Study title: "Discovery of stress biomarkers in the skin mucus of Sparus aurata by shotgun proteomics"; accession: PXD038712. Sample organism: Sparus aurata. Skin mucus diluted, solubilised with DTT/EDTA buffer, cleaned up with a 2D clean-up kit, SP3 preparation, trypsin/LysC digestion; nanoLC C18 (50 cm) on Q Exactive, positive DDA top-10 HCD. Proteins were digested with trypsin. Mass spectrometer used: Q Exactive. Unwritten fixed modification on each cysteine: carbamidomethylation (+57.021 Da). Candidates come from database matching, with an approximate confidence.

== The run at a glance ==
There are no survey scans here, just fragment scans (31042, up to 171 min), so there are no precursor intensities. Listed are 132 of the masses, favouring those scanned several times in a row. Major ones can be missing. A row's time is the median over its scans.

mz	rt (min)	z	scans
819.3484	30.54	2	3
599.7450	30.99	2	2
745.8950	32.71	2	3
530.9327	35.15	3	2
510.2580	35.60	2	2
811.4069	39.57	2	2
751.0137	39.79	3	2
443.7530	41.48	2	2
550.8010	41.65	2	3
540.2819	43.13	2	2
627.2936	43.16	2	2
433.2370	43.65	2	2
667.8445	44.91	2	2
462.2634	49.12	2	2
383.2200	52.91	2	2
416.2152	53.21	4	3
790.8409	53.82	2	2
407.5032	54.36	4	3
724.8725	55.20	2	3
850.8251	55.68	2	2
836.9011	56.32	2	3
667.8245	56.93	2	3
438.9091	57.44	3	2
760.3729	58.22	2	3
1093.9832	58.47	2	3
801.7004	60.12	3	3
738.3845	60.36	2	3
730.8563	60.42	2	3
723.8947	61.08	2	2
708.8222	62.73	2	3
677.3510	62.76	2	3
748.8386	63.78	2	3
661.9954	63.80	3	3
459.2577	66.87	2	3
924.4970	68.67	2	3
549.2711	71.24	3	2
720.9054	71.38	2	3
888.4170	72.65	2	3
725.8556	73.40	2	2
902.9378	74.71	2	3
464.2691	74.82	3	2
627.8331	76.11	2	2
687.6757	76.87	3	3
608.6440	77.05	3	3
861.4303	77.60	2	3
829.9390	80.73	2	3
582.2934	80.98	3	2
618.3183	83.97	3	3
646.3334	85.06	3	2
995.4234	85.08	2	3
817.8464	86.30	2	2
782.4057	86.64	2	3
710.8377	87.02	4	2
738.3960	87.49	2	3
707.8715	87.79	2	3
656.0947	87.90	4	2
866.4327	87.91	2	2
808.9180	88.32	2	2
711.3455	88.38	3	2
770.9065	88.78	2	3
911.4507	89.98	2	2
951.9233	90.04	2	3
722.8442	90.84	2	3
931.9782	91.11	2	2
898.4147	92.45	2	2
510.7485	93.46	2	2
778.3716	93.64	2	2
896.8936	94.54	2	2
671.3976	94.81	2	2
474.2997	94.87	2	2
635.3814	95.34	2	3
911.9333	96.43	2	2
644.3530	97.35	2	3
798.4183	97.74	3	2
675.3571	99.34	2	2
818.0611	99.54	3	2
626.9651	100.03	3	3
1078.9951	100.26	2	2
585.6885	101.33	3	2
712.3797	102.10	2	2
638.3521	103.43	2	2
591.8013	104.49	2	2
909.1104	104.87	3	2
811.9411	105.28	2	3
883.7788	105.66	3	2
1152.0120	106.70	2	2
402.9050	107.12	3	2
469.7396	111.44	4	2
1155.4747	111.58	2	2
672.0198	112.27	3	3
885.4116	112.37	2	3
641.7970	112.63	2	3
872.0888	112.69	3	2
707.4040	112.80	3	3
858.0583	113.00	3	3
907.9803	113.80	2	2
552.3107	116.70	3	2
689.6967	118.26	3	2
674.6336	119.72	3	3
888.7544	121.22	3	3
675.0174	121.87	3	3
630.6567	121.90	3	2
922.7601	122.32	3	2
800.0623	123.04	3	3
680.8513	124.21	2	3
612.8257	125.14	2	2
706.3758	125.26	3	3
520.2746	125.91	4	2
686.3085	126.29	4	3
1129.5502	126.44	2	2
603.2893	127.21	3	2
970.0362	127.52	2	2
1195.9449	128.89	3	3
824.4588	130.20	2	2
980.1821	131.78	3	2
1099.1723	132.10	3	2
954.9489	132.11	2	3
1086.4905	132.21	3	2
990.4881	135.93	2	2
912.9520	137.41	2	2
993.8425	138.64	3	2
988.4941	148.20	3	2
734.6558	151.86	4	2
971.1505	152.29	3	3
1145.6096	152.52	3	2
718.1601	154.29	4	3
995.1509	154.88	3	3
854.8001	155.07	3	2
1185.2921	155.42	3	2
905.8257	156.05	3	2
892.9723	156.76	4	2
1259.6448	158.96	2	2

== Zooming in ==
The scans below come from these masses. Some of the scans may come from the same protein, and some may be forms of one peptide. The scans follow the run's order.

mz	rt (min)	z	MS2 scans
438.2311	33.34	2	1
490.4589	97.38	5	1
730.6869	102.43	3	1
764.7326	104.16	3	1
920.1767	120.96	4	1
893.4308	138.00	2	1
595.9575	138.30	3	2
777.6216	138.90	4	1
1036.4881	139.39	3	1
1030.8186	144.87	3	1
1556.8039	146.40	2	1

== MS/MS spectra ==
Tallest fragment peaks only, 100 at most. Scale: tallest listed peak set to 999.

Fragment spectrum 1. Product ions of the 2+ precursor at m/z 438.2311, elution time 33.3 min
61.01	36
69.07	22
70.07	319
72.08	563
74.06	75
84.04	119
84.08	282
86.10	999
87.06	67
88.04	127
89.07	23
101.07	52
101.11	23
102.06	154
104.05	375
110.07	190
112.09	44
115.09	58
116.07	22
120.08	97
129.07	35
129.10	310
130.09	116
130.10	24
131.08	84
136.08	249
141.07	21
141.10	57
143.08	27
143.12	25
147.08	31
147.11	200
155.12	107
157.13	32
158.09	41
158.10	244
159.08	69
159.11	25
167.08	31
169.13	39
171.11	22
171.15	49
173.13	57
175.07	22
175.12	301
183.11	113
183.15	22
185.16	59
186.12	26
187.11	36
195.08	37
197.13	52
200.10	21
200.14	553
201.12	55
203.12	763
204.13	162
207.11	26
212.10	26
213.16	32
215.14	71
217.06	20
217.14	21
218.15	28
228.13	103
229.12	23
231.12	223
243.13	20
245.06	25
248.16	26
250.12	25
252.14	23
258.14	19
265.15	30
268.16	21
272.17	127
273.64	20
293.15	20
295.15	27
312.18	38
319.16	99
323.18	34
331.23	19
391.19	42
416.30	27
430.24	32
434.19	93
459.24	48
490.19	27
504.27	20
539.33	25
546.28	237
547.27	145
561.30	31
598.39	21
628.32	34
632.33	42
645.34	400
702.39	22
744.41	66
Peak identities: 175.12 -> y1 +R, 312.18 -> y2 +H, 459.24 -> y3 +F, 546.28 -> y4 +S, 273.64 -> y4^2, 645.34 -> y5 +V, 323.18 -> y5^2, 744.41 -> y6 +V, 231.12 -> b2 +MV, 158.09 -> y1-NH3, 295.15 -> y2-NH3, 628.32 -> y5-NH3, 203.12 -> a2, 72.08 -> V immonium, 104.05 -> M immonium, 110.07 -> H immonium, 112.09 -> R-NH3 immonium, 120.08 -> F immonium
Potential peptides: {"MVVSFHR": "firm, 99%"}
Source protein: IQ motif containing GTPase activating protein 1 (IQGAP1, A0A671W1W4)

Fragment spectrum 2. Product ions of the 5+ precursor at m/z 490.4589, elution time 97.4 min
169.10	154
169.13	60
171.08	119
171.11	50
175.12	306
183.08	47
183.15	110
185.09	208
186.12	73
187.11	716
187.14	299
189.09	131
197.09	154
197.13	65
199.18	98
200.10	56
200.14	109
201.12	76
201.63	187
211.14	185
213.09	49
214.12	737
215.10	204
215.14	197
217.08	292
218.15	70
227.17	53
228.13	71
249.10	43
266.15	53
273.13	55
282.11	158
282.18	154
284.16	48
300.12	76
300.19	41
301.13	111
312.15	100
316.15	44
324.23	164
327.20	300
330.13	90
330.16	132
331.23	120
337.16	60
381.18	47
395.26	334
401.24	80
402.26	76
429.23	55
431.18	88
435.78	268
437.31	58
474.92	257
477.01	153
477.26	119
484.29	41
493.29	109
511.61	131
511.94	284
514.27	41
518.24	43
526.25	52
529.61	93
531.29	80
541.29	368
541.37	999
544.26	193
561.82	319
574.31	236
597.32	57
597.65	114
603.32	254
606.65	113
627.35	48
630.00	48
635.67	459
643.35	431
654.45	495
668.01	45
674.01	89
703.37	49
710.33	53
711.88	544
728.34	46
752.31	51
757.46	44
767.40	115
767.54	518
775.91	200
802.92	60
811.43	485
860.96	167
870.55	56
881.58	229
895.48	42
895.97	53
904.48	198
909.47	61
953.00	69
Peak identities: 175.12 -> y1 +R, 402.26 -> y3 +AR, 201.63 -> y3^2, 531.29 -> y4 +E, 757.46 -> y6 +LL, 870.55 -> y7 +I, 435.78 -> y7^2, 493.29 -> y8^2 +D, 561.82 -> y9^2 +H, 643.35 -> y10^2 +Y, 711.88 -> y11^2 +H, 474.92 -> y11^3, 775.91 -> y12^2 +Q, 811.43 -> y13^2 +A, 541.29 -> y13^3, 860.96 -> y14^2 +V, 574.31 -> y14^3, 904.48 -> y15^2 +S, 603.32 -> y15^3, 953.00 -> y16^2 +P, 635.67 -> y16^3, 674.01 -> y17^3 +D, 215.14 -> b2 +LT, 330.16 -> b3 +D, 429.23 -> b4 +V, 544.26 -> b5 +D, 728.34 -> b7 +PS, 514.27 -> y4-NH3, 627.35 -> y5-NH3, 484.29 -> y8-H2O^2, 703.37 -> y11-NH3^2, 767.40 -> y12-NH3^2, 802.92 -> y13-NH3^2, 895.48 -> y15-H2O^2, 895.97 -> y15-NH3^2, 197.13 -> b2-H2O, 312.15 -> b3-H2O, 526.25 -> b5-H2O, 710.33 -> b7-H2O, 187.14 -> a2, 401.24 -> a4, 169.10 -> SV-H2O internal, 171.11 -> VA internal, 185.09 -> PS internal, 187.11 -> SV internal, 189.09 -> TD-CO internal, 199.18 -> IL-CO internal, 200.10 -> AQ internal, 213.09 -> DP internal, 215.10 -> DV internal, 217.08 -> TD internal, 227.17 -> IL internal, 266.15 -> PSV-H2O internal, 273.13 -> HY-CO internal, 282.11 -> DPS-H2O internal, 284.16 -> PSV internal, 300.12 -> DPS internal, 301.13 -> HY internal, 316.15 -> TDV internal, 330.13 -> DVD internal, 337.16 -> AQH internal, 431.18 -> TDVD internal
Potential peptides: {"LTDVDPSVAQHYHDILLEARR": "firm, 99%"}
Source protein: IQ motif containing GTPase activating protein 1 (IQGAP1, A0A671W1W4)

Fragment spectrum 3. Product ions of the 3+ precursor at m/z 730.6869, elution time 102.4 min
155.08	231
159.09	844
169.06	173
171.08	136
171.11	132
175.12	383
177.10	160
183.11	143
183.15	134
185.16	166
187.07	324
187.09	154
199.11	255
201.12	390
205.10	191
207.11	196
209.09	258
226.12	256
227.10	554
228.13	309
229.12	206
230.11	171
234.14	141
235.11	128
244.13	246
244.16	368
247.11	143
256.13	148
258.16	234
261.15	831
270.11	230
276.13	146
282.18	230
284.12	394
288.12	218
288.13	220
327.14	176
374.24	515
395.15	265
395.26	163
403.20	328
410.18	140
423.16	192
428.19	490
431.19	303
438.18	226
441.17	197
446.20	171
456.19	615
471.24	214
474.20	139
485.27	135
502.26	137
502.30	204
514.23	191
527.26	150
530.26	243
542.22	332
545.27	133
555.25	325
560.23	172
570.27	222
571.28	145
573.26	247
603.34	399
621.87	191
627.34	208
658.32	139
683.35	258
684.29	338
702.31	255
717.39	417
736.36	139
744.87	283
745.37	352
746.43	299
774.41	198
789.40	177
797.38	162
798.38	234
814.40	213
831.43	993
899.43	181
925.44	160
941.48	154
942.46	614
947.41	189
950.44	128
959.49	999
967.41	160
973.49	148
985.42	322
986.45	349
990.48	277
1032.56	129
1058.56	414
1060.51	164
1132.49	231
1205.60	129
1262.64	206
Peak identities: 261.15 -> y2 +NK, 374.24 -> y3 +L, 502.30 -> y4 +Q, 603.34 -> y5 +T, 717.39 -> y6 +N, 831.43 -> y7 +N, 959.49 -> y8 +Q, 1058.56 -> y9 +V, 1262.64 -> y11 +GF, 744.87 -> y13^2 +PE, 187.07 -> b2 +EG, 288.12 -> b3 +T, 474.20 -> b4 +W, 573.26 -> b5 +V, 702.31 -> b6 +E, 985.42 -> b9 +PEG, 1132.49 -> b10 +F, 244.13 -> y2-NH3, 485.27 -> y4-NH3, 814.40 -> y7-NH3, 941.48 -> y8-H2O, 942.46 -> y8-NH3, 471.24 -> y8-H2O^2, 736.36 -> y13-NH3^2, 169.06 -> b2-H2O, 270.11 -> b3-H2O, 456.19 -> b4-H2O, 555.25 -> b5-H2O, 684.29 -> b6-H2O, 967.41 -> b9-H2O, 446.20 -> a4, 545.27 -> a5, 177.10 -> GF-CO internal, 199.11 -> EP-CO internal, 201.12 -> VE-CO internal, 205.10 -> GF internal, 209.09 -> EP-H2O internal, 227.10 -> EP internal, 228.13 -> VQ internal, 229.12 -> VE internal, 230.11 -> TQ internal, 284.12 -> PEG internal, 288.13 -> TW internal, 431.19 -> PEGF internal, 530.26 -> PEGFV internal, 658.32 -> PEGFVQ internal, 159.09 -> W immonium, 745.37 -> y13^2 isotope
Potential peptides: {"EGTWVEPEGFVQNNTQLNK": "firm, 99%"}
Source protein: IQ motif containing GTPase activating protein 1 (IQGAP1, A0A671W1W4)

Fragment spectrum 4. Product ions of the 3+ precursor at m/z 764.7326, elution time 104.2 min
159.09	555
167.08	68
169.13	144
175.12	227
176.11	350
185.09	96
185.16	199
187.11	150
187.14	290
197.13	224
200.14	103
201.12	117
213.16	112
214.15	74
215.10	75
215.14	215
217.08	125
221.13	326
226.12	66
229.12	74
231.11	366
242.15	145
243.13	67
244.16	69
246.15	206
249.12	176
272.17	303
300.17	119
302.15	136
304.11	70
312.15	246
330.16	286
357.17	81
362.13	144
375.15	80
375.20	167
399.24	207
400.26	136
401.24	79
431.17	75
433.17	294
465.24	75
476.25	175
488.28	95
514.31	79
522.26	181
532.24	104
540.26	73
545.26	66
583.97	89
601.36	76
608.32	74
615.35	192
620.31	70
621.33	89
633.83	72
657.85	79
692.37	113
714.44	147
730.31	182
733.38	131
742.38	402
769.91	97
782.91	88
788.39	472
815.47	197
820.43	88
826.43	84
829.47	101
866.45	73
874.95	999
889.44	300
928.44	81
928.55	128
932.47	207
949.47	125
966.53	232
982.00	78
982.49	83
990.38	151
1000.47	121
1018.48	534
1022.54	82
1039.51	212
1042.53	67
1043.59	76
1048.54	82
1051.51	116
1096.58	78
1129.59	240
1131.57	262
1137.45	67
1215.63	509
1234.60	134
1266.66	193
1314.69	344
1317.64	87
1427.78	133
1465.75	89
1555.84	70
Relative to scan 2, this peptide measures about 156.08 Da lighter. The peaks in common include scan 2's b2, b3 and y1. Moved by the same mass, divided by the ion's charge: that scan's y11^2 to 633.83 (y10^2 here), y13^2 to 733.38 (y12^2 here), y14^2 to 782.91 (y13^2 here), y15^2 to 826.43 (y14^2 here), y16^2 to 874.95 (y15^2 here).
Peak identities: 175.12 -> y1 +R, 246.15 -> y2 +A, 375.20 -> y3 +E, 488.28 -> y4 +L, 601.36 -> y5 +L, 714.44 -> y6 +I, 829.47 -> y7 +D, 966.53 -> y8 +H, 1129.59 -> y9 +Y, 1266.66 -> y10 +H, 633.83 -> y10^2, 1465.75 -> y12 +AQ, 733.38 -> y12^2, 782.91 -> y13^2 +V, 826.43 -> y14^2 +S, 874.95 -> y15^2 +P, 932.47 -> y16^2 +D, 982.00 -> y17^2 +V, 1039.51 -> y18^2 +D, 215.14 -> b2 +LT, 330.16 -> b3 +D, 197.13 -> b2-H2O, 312.15 -> b3-H2O, 187.14 -> a2, 431.17 -> TDVD internal, 620.31 -> PSVAQH internal
Potential peptides: {"LTDVDPSVAQHYHDILLEAR": "good, 90%"}
Source protein: IQ motif containing GTPase activating protein 1 (IQGAP1, A0A671W1W4)

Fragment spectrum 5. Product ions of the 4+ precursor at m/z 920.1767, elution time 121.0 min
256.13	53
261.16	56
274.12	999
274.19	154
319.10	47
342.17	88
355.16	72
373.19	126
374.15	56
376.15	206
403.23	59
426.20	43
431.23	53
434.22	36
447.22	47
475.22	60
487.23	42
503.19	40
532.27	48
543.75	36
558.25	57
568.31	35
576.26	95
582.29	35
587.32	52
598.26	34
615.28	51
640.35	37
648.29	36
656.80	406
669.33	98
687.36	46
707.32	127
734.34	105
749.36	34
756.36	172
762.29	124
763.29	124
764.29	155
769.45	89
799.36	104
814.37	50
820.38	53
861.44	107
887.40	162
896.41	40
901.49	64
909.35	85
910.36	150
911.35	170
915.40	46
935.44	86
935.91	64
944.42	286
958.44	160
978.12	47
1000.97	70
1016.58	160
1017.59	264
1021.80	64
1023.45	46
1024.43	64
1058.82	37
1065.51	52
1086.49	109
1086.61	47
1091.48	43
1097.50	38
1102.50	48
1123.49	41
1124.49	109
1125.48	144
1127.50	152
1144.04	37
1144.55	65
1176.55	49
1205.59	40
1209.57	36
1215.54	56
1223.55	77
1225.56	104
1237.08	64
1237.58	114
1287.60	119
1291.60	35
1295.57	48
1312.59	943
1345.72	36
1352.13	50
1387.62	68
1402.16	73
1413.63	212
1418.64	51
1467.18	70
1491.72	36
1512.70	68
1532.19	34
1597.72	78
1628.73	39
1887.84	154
Peak identities: 274.19 -> y2 +VR, 403.23 -> y3 +E, 532.27 -> y4 +E, 669.33 -> y5 +H, 756.36 -> y6 +S, 887.40 -> y7 +M, 958.44 -> y8 +A, 1086.49 -> y9 +Q, 543.75 -> y9^2, 1215.54 -> y10 +E, 1312.59 -> y11 +P, 656.80 -> y11^2, 1413.63 -> y12 +T, 707.32 -> y12^2, 1512.70 -> y13 +V, 814.37 -> y14^2 +D, 1887.84 -> y16 +PY, 944.42 -> y16^2, 1000.97 -> y17^2 +L, 1144.04 -> y20^2 +ASK, 1237.08 -> y22^2 +GE, 1287.60 -> y23^2 +T, 1402.16 -> y25^2 +TQ, 978.12 -> y26^3 +E, 1532.19 -> y27^2 +M, 1021.80 -> y27^3, 1102.50 -> y29^3 +NQ, 274.12 -> b2 +SW, 373.19 -> b3 +V, 487.23 -> b4 +N, 615.28 -> b5 +Q, 1295.57 -> y11-NH3, 648.29 -> y11-NH3^2, 935.91 -> y16-NH3^2, 598.26 -> b5-NH3, 935.44 -> b17-H2O^2, 1223.55 -> b22-NH3^2, 1387.62 -> b25-NH3^2, 342.17 -> VNQ internal, 355.16 -> PEQ internal, 374.15 -> NQM internal, 376.15 -> PYD internal, 426.20 -> PEQA internal, 475.22 -> PYDV internal, 503.19 -> NQME internal, 576.26 -> PYDVT internal, 1144.55 -> y20^2 isotope, 1237.58 -> y22^2 isotope
Potential peptides: {"SWVNQMETQTGEASKLPYDVTPEQAMSHEEVR": "firm, 99%"}
Source protein: IQ motif containing GTPase activating protein 1 (IQGAP1, A0A671W1W4)

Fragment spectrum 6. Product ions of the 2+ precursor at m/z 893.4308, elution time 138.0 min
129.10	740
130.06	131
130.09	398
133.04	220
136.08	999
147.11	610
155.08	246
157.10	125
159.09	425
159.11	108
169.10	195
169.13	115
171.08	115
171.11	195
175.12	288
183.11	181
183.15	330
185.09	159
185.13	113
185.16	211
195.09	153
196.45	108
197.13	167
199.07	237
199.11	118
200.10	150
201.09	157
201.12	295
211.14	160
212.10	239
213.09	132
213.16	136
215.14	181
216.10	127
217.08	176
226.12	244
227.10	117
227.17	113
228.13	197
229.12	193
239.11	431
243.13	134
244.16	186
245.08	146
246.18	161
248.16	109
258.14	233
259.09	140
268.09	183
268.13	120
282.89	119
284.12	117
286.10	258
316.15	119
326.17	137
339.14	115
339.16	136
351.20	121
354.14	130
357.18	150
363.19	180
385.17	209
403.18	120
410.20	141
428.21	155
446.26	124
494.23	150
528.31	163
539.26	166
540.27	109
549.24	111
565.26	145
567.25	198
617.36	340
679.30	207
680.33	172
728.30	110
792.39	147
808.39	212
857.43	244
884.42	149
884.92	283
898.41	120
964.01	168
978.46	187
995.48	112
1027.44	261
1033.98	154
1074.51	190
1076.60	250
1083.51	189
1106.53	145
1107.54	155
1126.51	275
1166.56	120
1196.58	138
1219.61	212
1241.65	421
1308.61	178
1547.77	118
Peak identities: 147.11 -> y1 +K, 363.19 -> y3 +SE, 494.23 -> y4 +M, 565.26 -> y5 +A, 679.30 -> y6 +N, 792.39 -> y7 +L, 978.46 -> y8 +W, 1106.53 -> y9 +Q, 1219.61 -> y10 +I, 239.11 -> b2 +HT, 354.14 -> b3 +D, 567.25 -> b5 +NV, 680.33 -> b6 +I, 808.39 -> b7 +Q, 129.10 -> y1-H2O, 130.09 -> y1-NH3, 258.14 -> y2-H2O, 549.24 -> b5-H2O, 539.26 -> a5, 884.42 -> precursor-H2O^2, 884.92 -> precursor-NH3^2, 159.09 -> W immonium, 1107.54 -> y9 isotope
Potential peptides: {"HTDNVIQWLNAMSEK": "firm, 99%"}
Source protein: IQ motif containing GTPase activating protein 1 (IQGAP1, A0A671W1W4)

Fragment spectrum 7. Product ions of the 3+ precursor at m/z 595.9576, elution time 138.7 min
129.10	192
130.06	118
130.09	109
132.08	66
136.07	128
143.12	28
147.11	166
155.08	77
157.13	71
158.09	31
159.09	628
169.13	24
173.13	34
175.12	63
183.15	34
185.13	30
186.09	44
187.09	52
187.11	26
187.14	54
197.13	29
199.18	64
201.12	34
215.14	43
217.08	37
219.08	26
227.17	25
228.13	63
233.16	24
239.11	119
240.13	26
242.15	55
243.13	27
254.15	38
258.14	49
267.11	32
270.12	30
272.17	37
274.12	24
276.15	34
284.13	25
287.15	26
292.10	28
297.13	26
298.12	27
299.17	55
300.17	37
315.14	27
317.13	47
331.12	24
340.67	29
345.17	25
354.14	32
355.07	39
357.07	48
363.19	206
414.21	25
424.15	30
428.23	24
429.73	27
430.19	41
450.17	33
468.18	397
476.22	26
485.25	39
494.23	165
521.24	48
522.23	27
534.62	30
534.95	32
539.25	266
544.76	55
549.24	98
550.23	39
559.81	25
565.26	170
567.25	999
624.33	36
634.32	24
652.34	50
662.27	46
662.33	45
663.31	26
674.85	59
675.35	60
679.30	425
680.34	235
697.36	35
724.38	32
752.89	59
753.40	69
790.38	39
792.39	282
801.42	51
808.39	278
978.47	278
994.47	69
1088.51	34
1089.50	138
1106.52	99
Same neutral mass as scan 6, at another charge. Shared peaks include scan 6's y1, y3, y4, y5, y6, y7, y8 and y9.
Peak identities: 147.11 -> y1 +K, 276.15 -> y2 +E, 363.19 -> y3 +S, 494.23 -> y4 +M, 565.26 -> y5 +A, 679.30 -> y6 +N, 792.39 -> y7 +L, 978.47 -> y8 +W, 1106.52 -> y9 +Q, 239.11 -> b2 +HT, 354.14 -> b3 +D, 468.18 -> b4 +N, 567.25 -> b5 +V, 284.13 -> b5^2, 680.34 -> b6 +I, 340.67 -> b6^2, 808.39 -> b7 +Q, 994.47 -> b8 +W, 129.10 -> y1-H2O, 130.09 -> y1-NH3, 258.14 -> y2-H2O, 345.17 -> y3-H2O, 476.22 -> y4-H2O, 662.27 -> y6-NH3, 1088.51 -> y9-H2O, 1089.50 -> y9-NH3, 544.76 -> y9-H2O^2, 450.17 -> b4-H2O, 549.24 -> b5-H2O, 550.23 -> b5-NH3, 663.31 -> b6-NH3, 790.38 -> b7-H2O, 539.25 -> a5, 652.34 -> a6, 158.09 -> NA-CO internal, 186.09 -> NA internal, 217.08 -> TD internal, 219.08 -> MS internal, 228.13 -> LN internal, 242.15 -> IQ internal, 272.17 -> WL-CO internal, 287.15 -> QW-CO internal, 299.17 -> LNA internal, 300.17 -> WL internal, 315.14 -> QW internal, 317.13 -> NAM internal, 331.12 -> TDN internal, 414.21 -> WLN internal, 428.23 -> IQW internal, 430.19 -> TDNV internal, 485.25 -> WLNA internal, 159.09 -> W immonium
Potential peptides: {"HTDNVIQWLNAMSEK": "firm, 99%"}
Source protein: IQ motif containing GTPase activating protein 1 (IQGAP1, A0A671W1W4)

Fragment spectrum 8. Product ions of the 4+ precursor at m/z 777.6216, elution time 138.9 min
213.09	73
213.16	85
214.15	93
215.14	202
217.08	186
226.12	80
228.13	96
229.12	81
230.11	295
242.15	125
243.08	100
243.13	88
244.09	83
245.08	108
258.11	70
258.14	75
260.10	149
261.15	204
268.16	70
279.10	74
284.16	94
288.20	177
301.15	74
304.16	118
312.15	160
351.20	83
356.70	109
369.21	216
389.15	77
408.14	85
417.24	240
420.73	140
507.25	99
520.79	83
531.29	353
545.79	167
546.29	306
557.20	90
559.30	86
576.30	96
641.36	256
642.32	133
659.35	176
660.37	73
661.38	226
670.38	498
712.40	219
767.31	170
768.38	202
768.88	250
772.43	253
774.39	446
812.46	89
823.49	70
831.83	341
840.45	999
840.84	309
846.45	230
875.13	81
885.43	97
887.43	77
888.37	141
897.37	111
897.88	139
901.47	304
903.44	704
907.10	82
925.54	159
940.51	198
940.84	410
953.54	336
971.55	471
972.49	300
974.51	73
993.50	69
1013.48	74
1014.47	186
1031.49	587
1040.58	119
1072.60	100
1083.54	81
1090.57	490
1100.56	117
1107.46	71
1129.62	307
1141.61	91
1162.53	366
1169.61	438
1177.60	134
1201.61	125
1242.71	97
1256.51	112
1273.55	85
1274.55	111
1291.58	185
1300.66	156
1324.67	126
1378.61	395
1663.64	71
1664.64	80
Peak identities: 261.15 -> y2 +NK, 531.29 -> y5 +GNV, 659.35 -> y6 +Q, 772.43 -> y7 +I, 901.47 -> y8 +E, 972.49 -> y9 +A, 1100.56 -> y10 +Q, 1201.61 -> y11 +T, 974.51 -> y17^2, 907.10 -> y24^3, 260.10 -> b2 +QM, 389.15 -> b3 +E, 1273.55 -> b11, 840.84 -> b14^2 +YDE, 897.37 -> b15^2 +L, 642.32 -> y6-NH3, 1083.54 -> y10-NH3, 243.08 -> b2-NH3, 557.20 -> b5-NH3, 1256.51 -> b11-NH3, 767.31 -> b13-H2O^2, 1663.64 -> b14-NH3, 831.83 -> b14-H2O^2, 888.37 -> b15-H2O^2, 897.88 -> b15^2 isotope, 1274.55 -> b11 isotope, 1664.64 -> b14-NH3 isotope
Potential peptides: {"QMENADAERDIYDELLTQAEIQGNVNK": "firm, 98%"}
Source protein: IQ motif containing GTPase activating protein 1 (IQGAP1, A0A671W1W4)
Likely also present: IRELEAQISEMQEDLELER/3 at m/z 777.72, with 304.16 -> y2, 417.24 -> y3, 546.29 -> y4, 641.36 -> b5, 712.40 -> b6, 774.39 -> y6, 840.45 -> b7, 903.44 -> y7, 953.54 -> b8, 1031.49 -> y8, 1162.53 -> y9, 1169.61 -> b10, 1291.58 -> y10, 1300.66 -> b11, 1378.61 -> y11

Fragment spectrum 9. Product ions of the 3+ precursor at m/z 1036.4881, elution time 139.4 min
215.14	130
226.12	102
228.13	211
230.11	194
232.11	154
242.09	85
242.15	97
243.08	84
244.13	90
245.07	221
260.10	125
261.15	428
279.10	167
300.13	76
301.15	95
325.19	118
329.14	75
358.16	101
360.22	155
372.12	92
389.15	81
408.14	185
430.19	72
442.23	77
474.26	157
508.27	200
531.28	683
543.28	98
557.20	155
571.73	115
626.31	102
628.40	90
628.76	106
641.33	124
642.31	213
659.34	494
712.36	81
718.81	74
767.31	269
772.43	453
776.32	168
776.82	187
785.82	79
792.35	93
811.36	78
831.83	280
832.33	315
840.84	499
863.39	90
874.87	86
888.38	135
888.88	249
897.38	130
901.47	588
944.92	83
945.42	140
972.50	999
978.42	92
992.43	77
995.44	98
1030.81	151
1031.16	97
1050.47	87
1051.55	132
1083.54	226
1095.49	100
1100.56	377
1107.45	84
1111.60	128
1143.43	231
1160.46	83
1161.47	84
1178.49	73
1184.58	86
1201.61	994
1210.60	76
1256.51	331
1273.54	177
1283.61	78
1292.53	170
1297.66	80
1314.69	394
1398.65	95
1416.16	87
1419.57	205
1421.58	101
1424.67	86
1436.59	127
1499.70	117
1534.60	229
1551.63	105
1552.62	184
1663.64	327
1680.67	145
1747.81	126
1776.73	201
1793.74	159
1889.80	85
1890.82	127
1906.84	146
Same neutral mass as scan 8, in a different charge state and at about the same time. Shared peaks include that scan's y2, y5, y6, y7, y8, y9, y10 and y11.
Peak identities: 261.15 -> y2 +NK, 360.22 -> y3 +V, 474.26 -> y4 +N, 531.28 -> y5 +G, 659.34 -> y6 +Q, 772.43 -> y7 +I, 901.47 -> y8 +E, 972.50 -> y9 +A, 1100.56 -> y10 +Q, 1201.61 -> y11 +T, 1314.69 -> y12 +L, 1424.67 -> y25^2, 260.10 -> b2 +QM, 389.15 -> b3 +E, 1160.46 -> b10, 1273.54 -> b11 +I, 1436.59 -> b12 +Y, 718.81 -> b12^2, 1551.63 -> b13 +D, 776.32 -> b13^2, 1680.67 -> b14 +E, 840.84 -> b14^2, 1793.74 -> b15 +L, 897.38 -> b15^2, 1906.84 -> b16 +L, 244.13 -> y2-NH3, 642.31 -> y6-NH3, 442.23 -> y8-H2O^2, 1083.54 -> y10-NH3, 1184.58 -> y11-NH3, 1297.66 -> y12-NH3, 1416.16 -> y25-NH3^2, 242.09 -> b2-H2O, 243.08 -> b2-NH3, 372.12 -> b3-NH3, 557.20 -> b5-NH3, 1143.43 -> b10-NH3, 571.73 -> b10-H2O^2, 1256.51 -> b11-NH3, 628.76 -> b11-NH3^2, 1419.57 -> b12-NH3, 1534.60 -> b13-NH3, 767.31 -> b13-H2O^2, 1663.64 -> b14-NH3, 831.83 -> b14-H2O^2, 832.33 -> b14-NH3^2, 1776.73 -> b15-NH3, 888.38 -> b15-H2O^2, 1889.80 -> b16-NH3, 944.92 -> b16-H2O^2, 945.42 -> b16-NH3^2, 995.44 -> b17-H2O^2, 1095.49 -> b19-NH3^2, 232.11 -> a2, 1030.81 -> precursor-NH3^3, 215.14 -> LT internal, 230.11 -> TQ internal, 242.15 -> IQ internal, 245.07 -> DE internal, 279.10 -> YD internal, 300.13 -> QGN internal, 301.15 -> TQA internal, 329.14 -> QAE internal, 358.16 -> DEL internal, 408.14 -> YDE internal, 430.19 -> TQAE internal, 776.82 -> b13^2 isotope, 888.88 -> b15-H2O^2 isotope, 1552.62 -> b13 isotope, 1890.82 -> b16-NH3 isotope
Potential peptides: {"QMENADAERDIYDELLTQAEIQGNVNK": "firm, 99%"}
Source protein: IQ motif containing GTPase activating protein 1 (IQGAP1, A0A671W1W4)

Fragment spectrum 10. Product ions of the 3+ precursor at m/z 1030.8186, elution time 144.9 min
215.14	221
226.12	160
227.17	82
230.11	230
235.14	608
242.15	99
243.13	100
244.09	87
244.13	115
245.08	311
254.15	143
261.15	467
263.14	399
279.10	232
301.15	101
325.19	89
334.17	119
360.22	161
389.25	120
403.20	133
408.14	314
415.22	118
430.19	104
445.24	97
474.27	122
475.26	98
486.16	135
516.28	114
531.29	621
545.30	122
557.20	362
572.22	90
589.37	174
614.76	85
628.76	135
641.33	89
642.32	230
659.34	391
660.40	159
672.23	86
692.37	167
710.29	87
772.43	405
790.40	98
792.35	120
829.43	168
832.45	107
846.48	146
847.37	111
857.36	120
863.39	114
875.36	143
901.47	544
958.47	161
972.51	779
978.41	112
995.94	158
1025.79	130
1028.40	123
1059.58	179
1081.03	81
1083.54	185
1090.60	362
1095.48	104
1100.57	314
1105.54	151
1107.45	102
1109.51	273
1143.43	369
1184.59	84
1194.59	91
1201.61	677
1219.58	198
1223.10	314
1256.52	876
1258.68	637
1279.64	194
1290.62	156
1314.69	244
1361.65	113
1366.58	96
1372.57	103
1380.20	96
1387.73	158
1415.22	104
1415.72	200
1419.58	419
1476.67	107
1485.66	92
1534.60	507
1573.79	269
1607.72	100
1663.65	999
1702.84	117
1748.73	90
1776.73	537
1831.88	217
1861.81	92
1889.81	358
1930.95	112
Against scan 9, this peptide measures about 17.01 Da lighter. The peaks in common include that scan's y5, y6, y7, y8, y9, y10, y11 and y12. Shifted by that mass, divided by the ion's charge: that scan's b10 to 1143.43, b11 to 1256.52, b12 to 1419.58, b12^2 to 710.29, b13 to 1534.60.
Peak identities: 261.15 -> y2 +NK, 360.22 -> y3 +V, 474.27 -> y4 +N, 531.29 -> y5 +G, 659.34 -> y6 +Q, 772.43 -> y7 +I, 901.47 -> y8 +E, 972.51 -> y9 +A, 1100.57 -> y10 +Q, 1201.61 -> y11 +T, 1314.69 -> y12 +L, 486.16 -> b4, 557.20 -> b5 +A, 672.23 -> b6 +D, 1028.40 -> b9 +AER, 1143.43 -> b10 +D, 572.22 -> b10^2, 1256.52 -> b11 +I, 628.76 -> b11^2, 1419.58 -> b12 +Y, 710.29 -> b12^2, 1534.60 -> b13 +D, 1663.65 -> b14 +E, 1776.73 -> b15 +L, 1889.81 -> b16 +L, 995.94 -> b17^2 +T, 1095.48 -> b19^2 +QA, 244.13 -> y2-NH3, 642.32 -> y6-NH3, 1083.54 -> y10-NH3, 1184.59 -> y11-NH3, 1748.73 -> a15, 1861.81 -> a16, 215.14 -> LT internal, 227.17 -> LL internal, 230.11 -> TQ internal, 242.15 -> IQ internal, 243.13 -> EL internal, 244.09 -> EN internal, 245.08 -> DE internal, 279.10 -> YD internal, 301.15 -> TQA internal, 408.14 -> YDE internal, 430.19 -> TQAE internal
Potential peptides: {"(pyro)-QMENADAERDIYDELLTQAEIQGNVNK": "firm, 99%"}
Source protein: IQ motif containing GTPase activating protein 1 (IQGAP1, A0A671W1W4)
Likely also present: FTLDCTHPVEDGIMDAANFEHFLQER/3 at m/z 1031.47, with 545.30 -> y4, 692.37 -> y5, 829.43 -> y6, 875.36 -> b7, 958.47 -> y7, 1105.54 -> y8, 1219.58 -> y9, 1290.62 -> y10, 1361.65 -> y11, 1372.57 -> b12, 1476.67 -> y12, 1485.66 -> b13, 1607.72 -> y13

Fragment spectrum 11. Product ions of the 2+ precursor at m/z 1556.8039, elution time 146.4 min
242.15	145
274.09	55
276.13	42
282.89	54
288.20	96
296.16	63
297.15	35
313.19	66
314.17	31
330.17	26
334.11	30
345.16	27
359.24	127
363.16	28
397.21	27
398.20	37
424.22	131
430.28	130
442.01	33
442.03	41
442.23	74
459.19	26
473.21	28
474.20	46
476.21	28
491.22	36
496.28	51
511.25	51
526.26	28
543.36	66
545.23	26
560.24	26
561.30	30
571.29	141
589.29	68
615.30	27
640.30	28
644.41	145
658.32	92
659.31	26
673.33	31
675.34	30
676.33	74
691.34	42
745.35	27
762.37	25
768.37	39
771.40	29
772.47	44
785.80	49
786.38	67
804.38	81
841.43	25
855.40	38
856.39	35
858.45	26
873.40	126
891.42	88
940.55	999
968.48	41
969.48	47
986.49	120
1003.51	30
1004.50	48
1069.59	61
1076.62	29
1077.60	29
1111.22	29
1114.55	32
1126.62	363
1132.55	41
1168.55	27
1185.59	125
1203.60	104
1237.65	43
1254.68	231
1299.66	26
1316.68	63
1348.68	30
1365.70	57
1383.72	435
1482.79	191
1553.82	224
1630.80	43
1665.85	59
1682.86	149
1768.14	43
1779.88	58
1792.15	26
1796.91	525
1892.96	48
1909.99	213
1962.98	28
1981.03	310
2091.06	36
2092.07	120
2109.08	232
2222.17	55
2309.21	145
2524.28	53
Peak identities: 288.20 -> y2 +LR, 359.24 -> y3 +A, 430.28 -> y4 +A, 543.36 -> y5 +L, 644.41 -> y6 +T, 772.47 -> y7 +Q, 940.55 -> y9 +PA, 1069.59 -> y10 +E, 1126.62 -> y11 +G, 1254.68 -> y12 +Q, 1383.72 -> y13 +E, 1482.79 -> y14 +V, 1553.82 -> y15 +A, 1682.86 -> y16 +E, 1796.91 -> y17 +N, 1909.99 -> y18 +I, 1981.03 -> y19 +A, 2109.08 -> y20 +Q, 2222.17 -> y21 +I, 2309.21 -> y22 +S, 2524.28 -> y24 +SQ, 314.17 -> b3 +EAL, 442.23 -> b4 +Q, 589.29 -> b5 +F, 676.33 -> b6 +S, 804.38 -> b7 +Q, 891.42 -> b8 +S, 1004.50 -> b9 +I, 1132.55 -> b10 +Q, 1203.60 -> b11 +A, 1316.68 -> b12 +I, 1630.80 -> b15 +NEA, 1237.65 -> y12-NH3, 1365.70 -> y13-H2O, 1779.88 -> y17-NH3, 1892.96 -> y18-NH3, 2091.06 -> y20-H2O, 2092.07 -> y20-NH3, 296.16 -> b3-H2O, 424.22 -> b4-H2O, 571.29 -> b5-H2O, 658.32 -> b6-H2O, 786.38 -> b7-H2O, 873.40 -> b8-H2O, 986.49 -> b9-H2O, 1114.55 -> b10-H2O, 1185.59 -> b11-H2O, 1299.66 -> b12-NH3, 561.30 -> a5, 242.15 -> LQ internal, 276.13 -> QF internal, 297.15 -> PAQ internal, 313.19 -> ALQ internal, 345.16 -> QFS-H2O internal, 363.16 -> QFS internal, 398.20 -> PAQT internal, 491.22 -> QFSQ internal
Potential peptides: {"EALQFSQSIQAINEAVEQGEPAQTLAALR": "firm, 99%"}
Source protein: IQ motif containing GTPase activating protein 1 (IQGAP1, A0A671W1W4)

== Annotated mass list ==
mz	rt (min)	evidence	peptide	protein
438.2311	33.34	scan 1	MVVSFHR	IQGAP1
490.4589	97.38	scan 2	LTDVDPSVAQHYHDILLEARR	IQGAP1
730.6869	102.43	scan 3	EGTWVEPEGFVQNNTQLNK	IQGAP1
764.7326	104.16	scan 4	LTDVDPSVAQHYHDILLEAR	IQGAP1
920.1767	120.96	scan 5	SWVNQMETQTGEASKLPYDVTPEQAMSHEEVR	IQGAP1
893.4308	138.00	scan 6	HTDNVIQWLNAMSEK	IQGAP1
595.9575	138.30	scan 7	HTDNVIQWLNAMSEK	IQGAP1
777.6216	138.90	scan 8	QMENADAERDIYDELLTQAEIQGNVNK	IQGAP1
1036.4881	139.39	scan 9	QMENADAERDIYDELLTQAEIQGNVNK	IQGAP1
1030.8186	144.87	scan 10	(pyro)-QMENADAERDIYDELLTQAEIQGNVNK	IQGAP1
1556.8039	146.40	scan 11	EALQFSQSIQAINEAVEQGEPAQTLAALR	IQGAP1

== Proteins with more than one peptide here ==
- Scans 1, 2, 3, 4, 5, 6, 7, 8, 9, 10 and 11: 8 peptides of IQ motif containing GTPase activating protein 1 (IQGAP1, A0A671W1W4). These scans cover residues 110-124, 275-301, 565-585, 616-644, 701-719, 1051-1057 and 1094-1125 of its 1653 residues.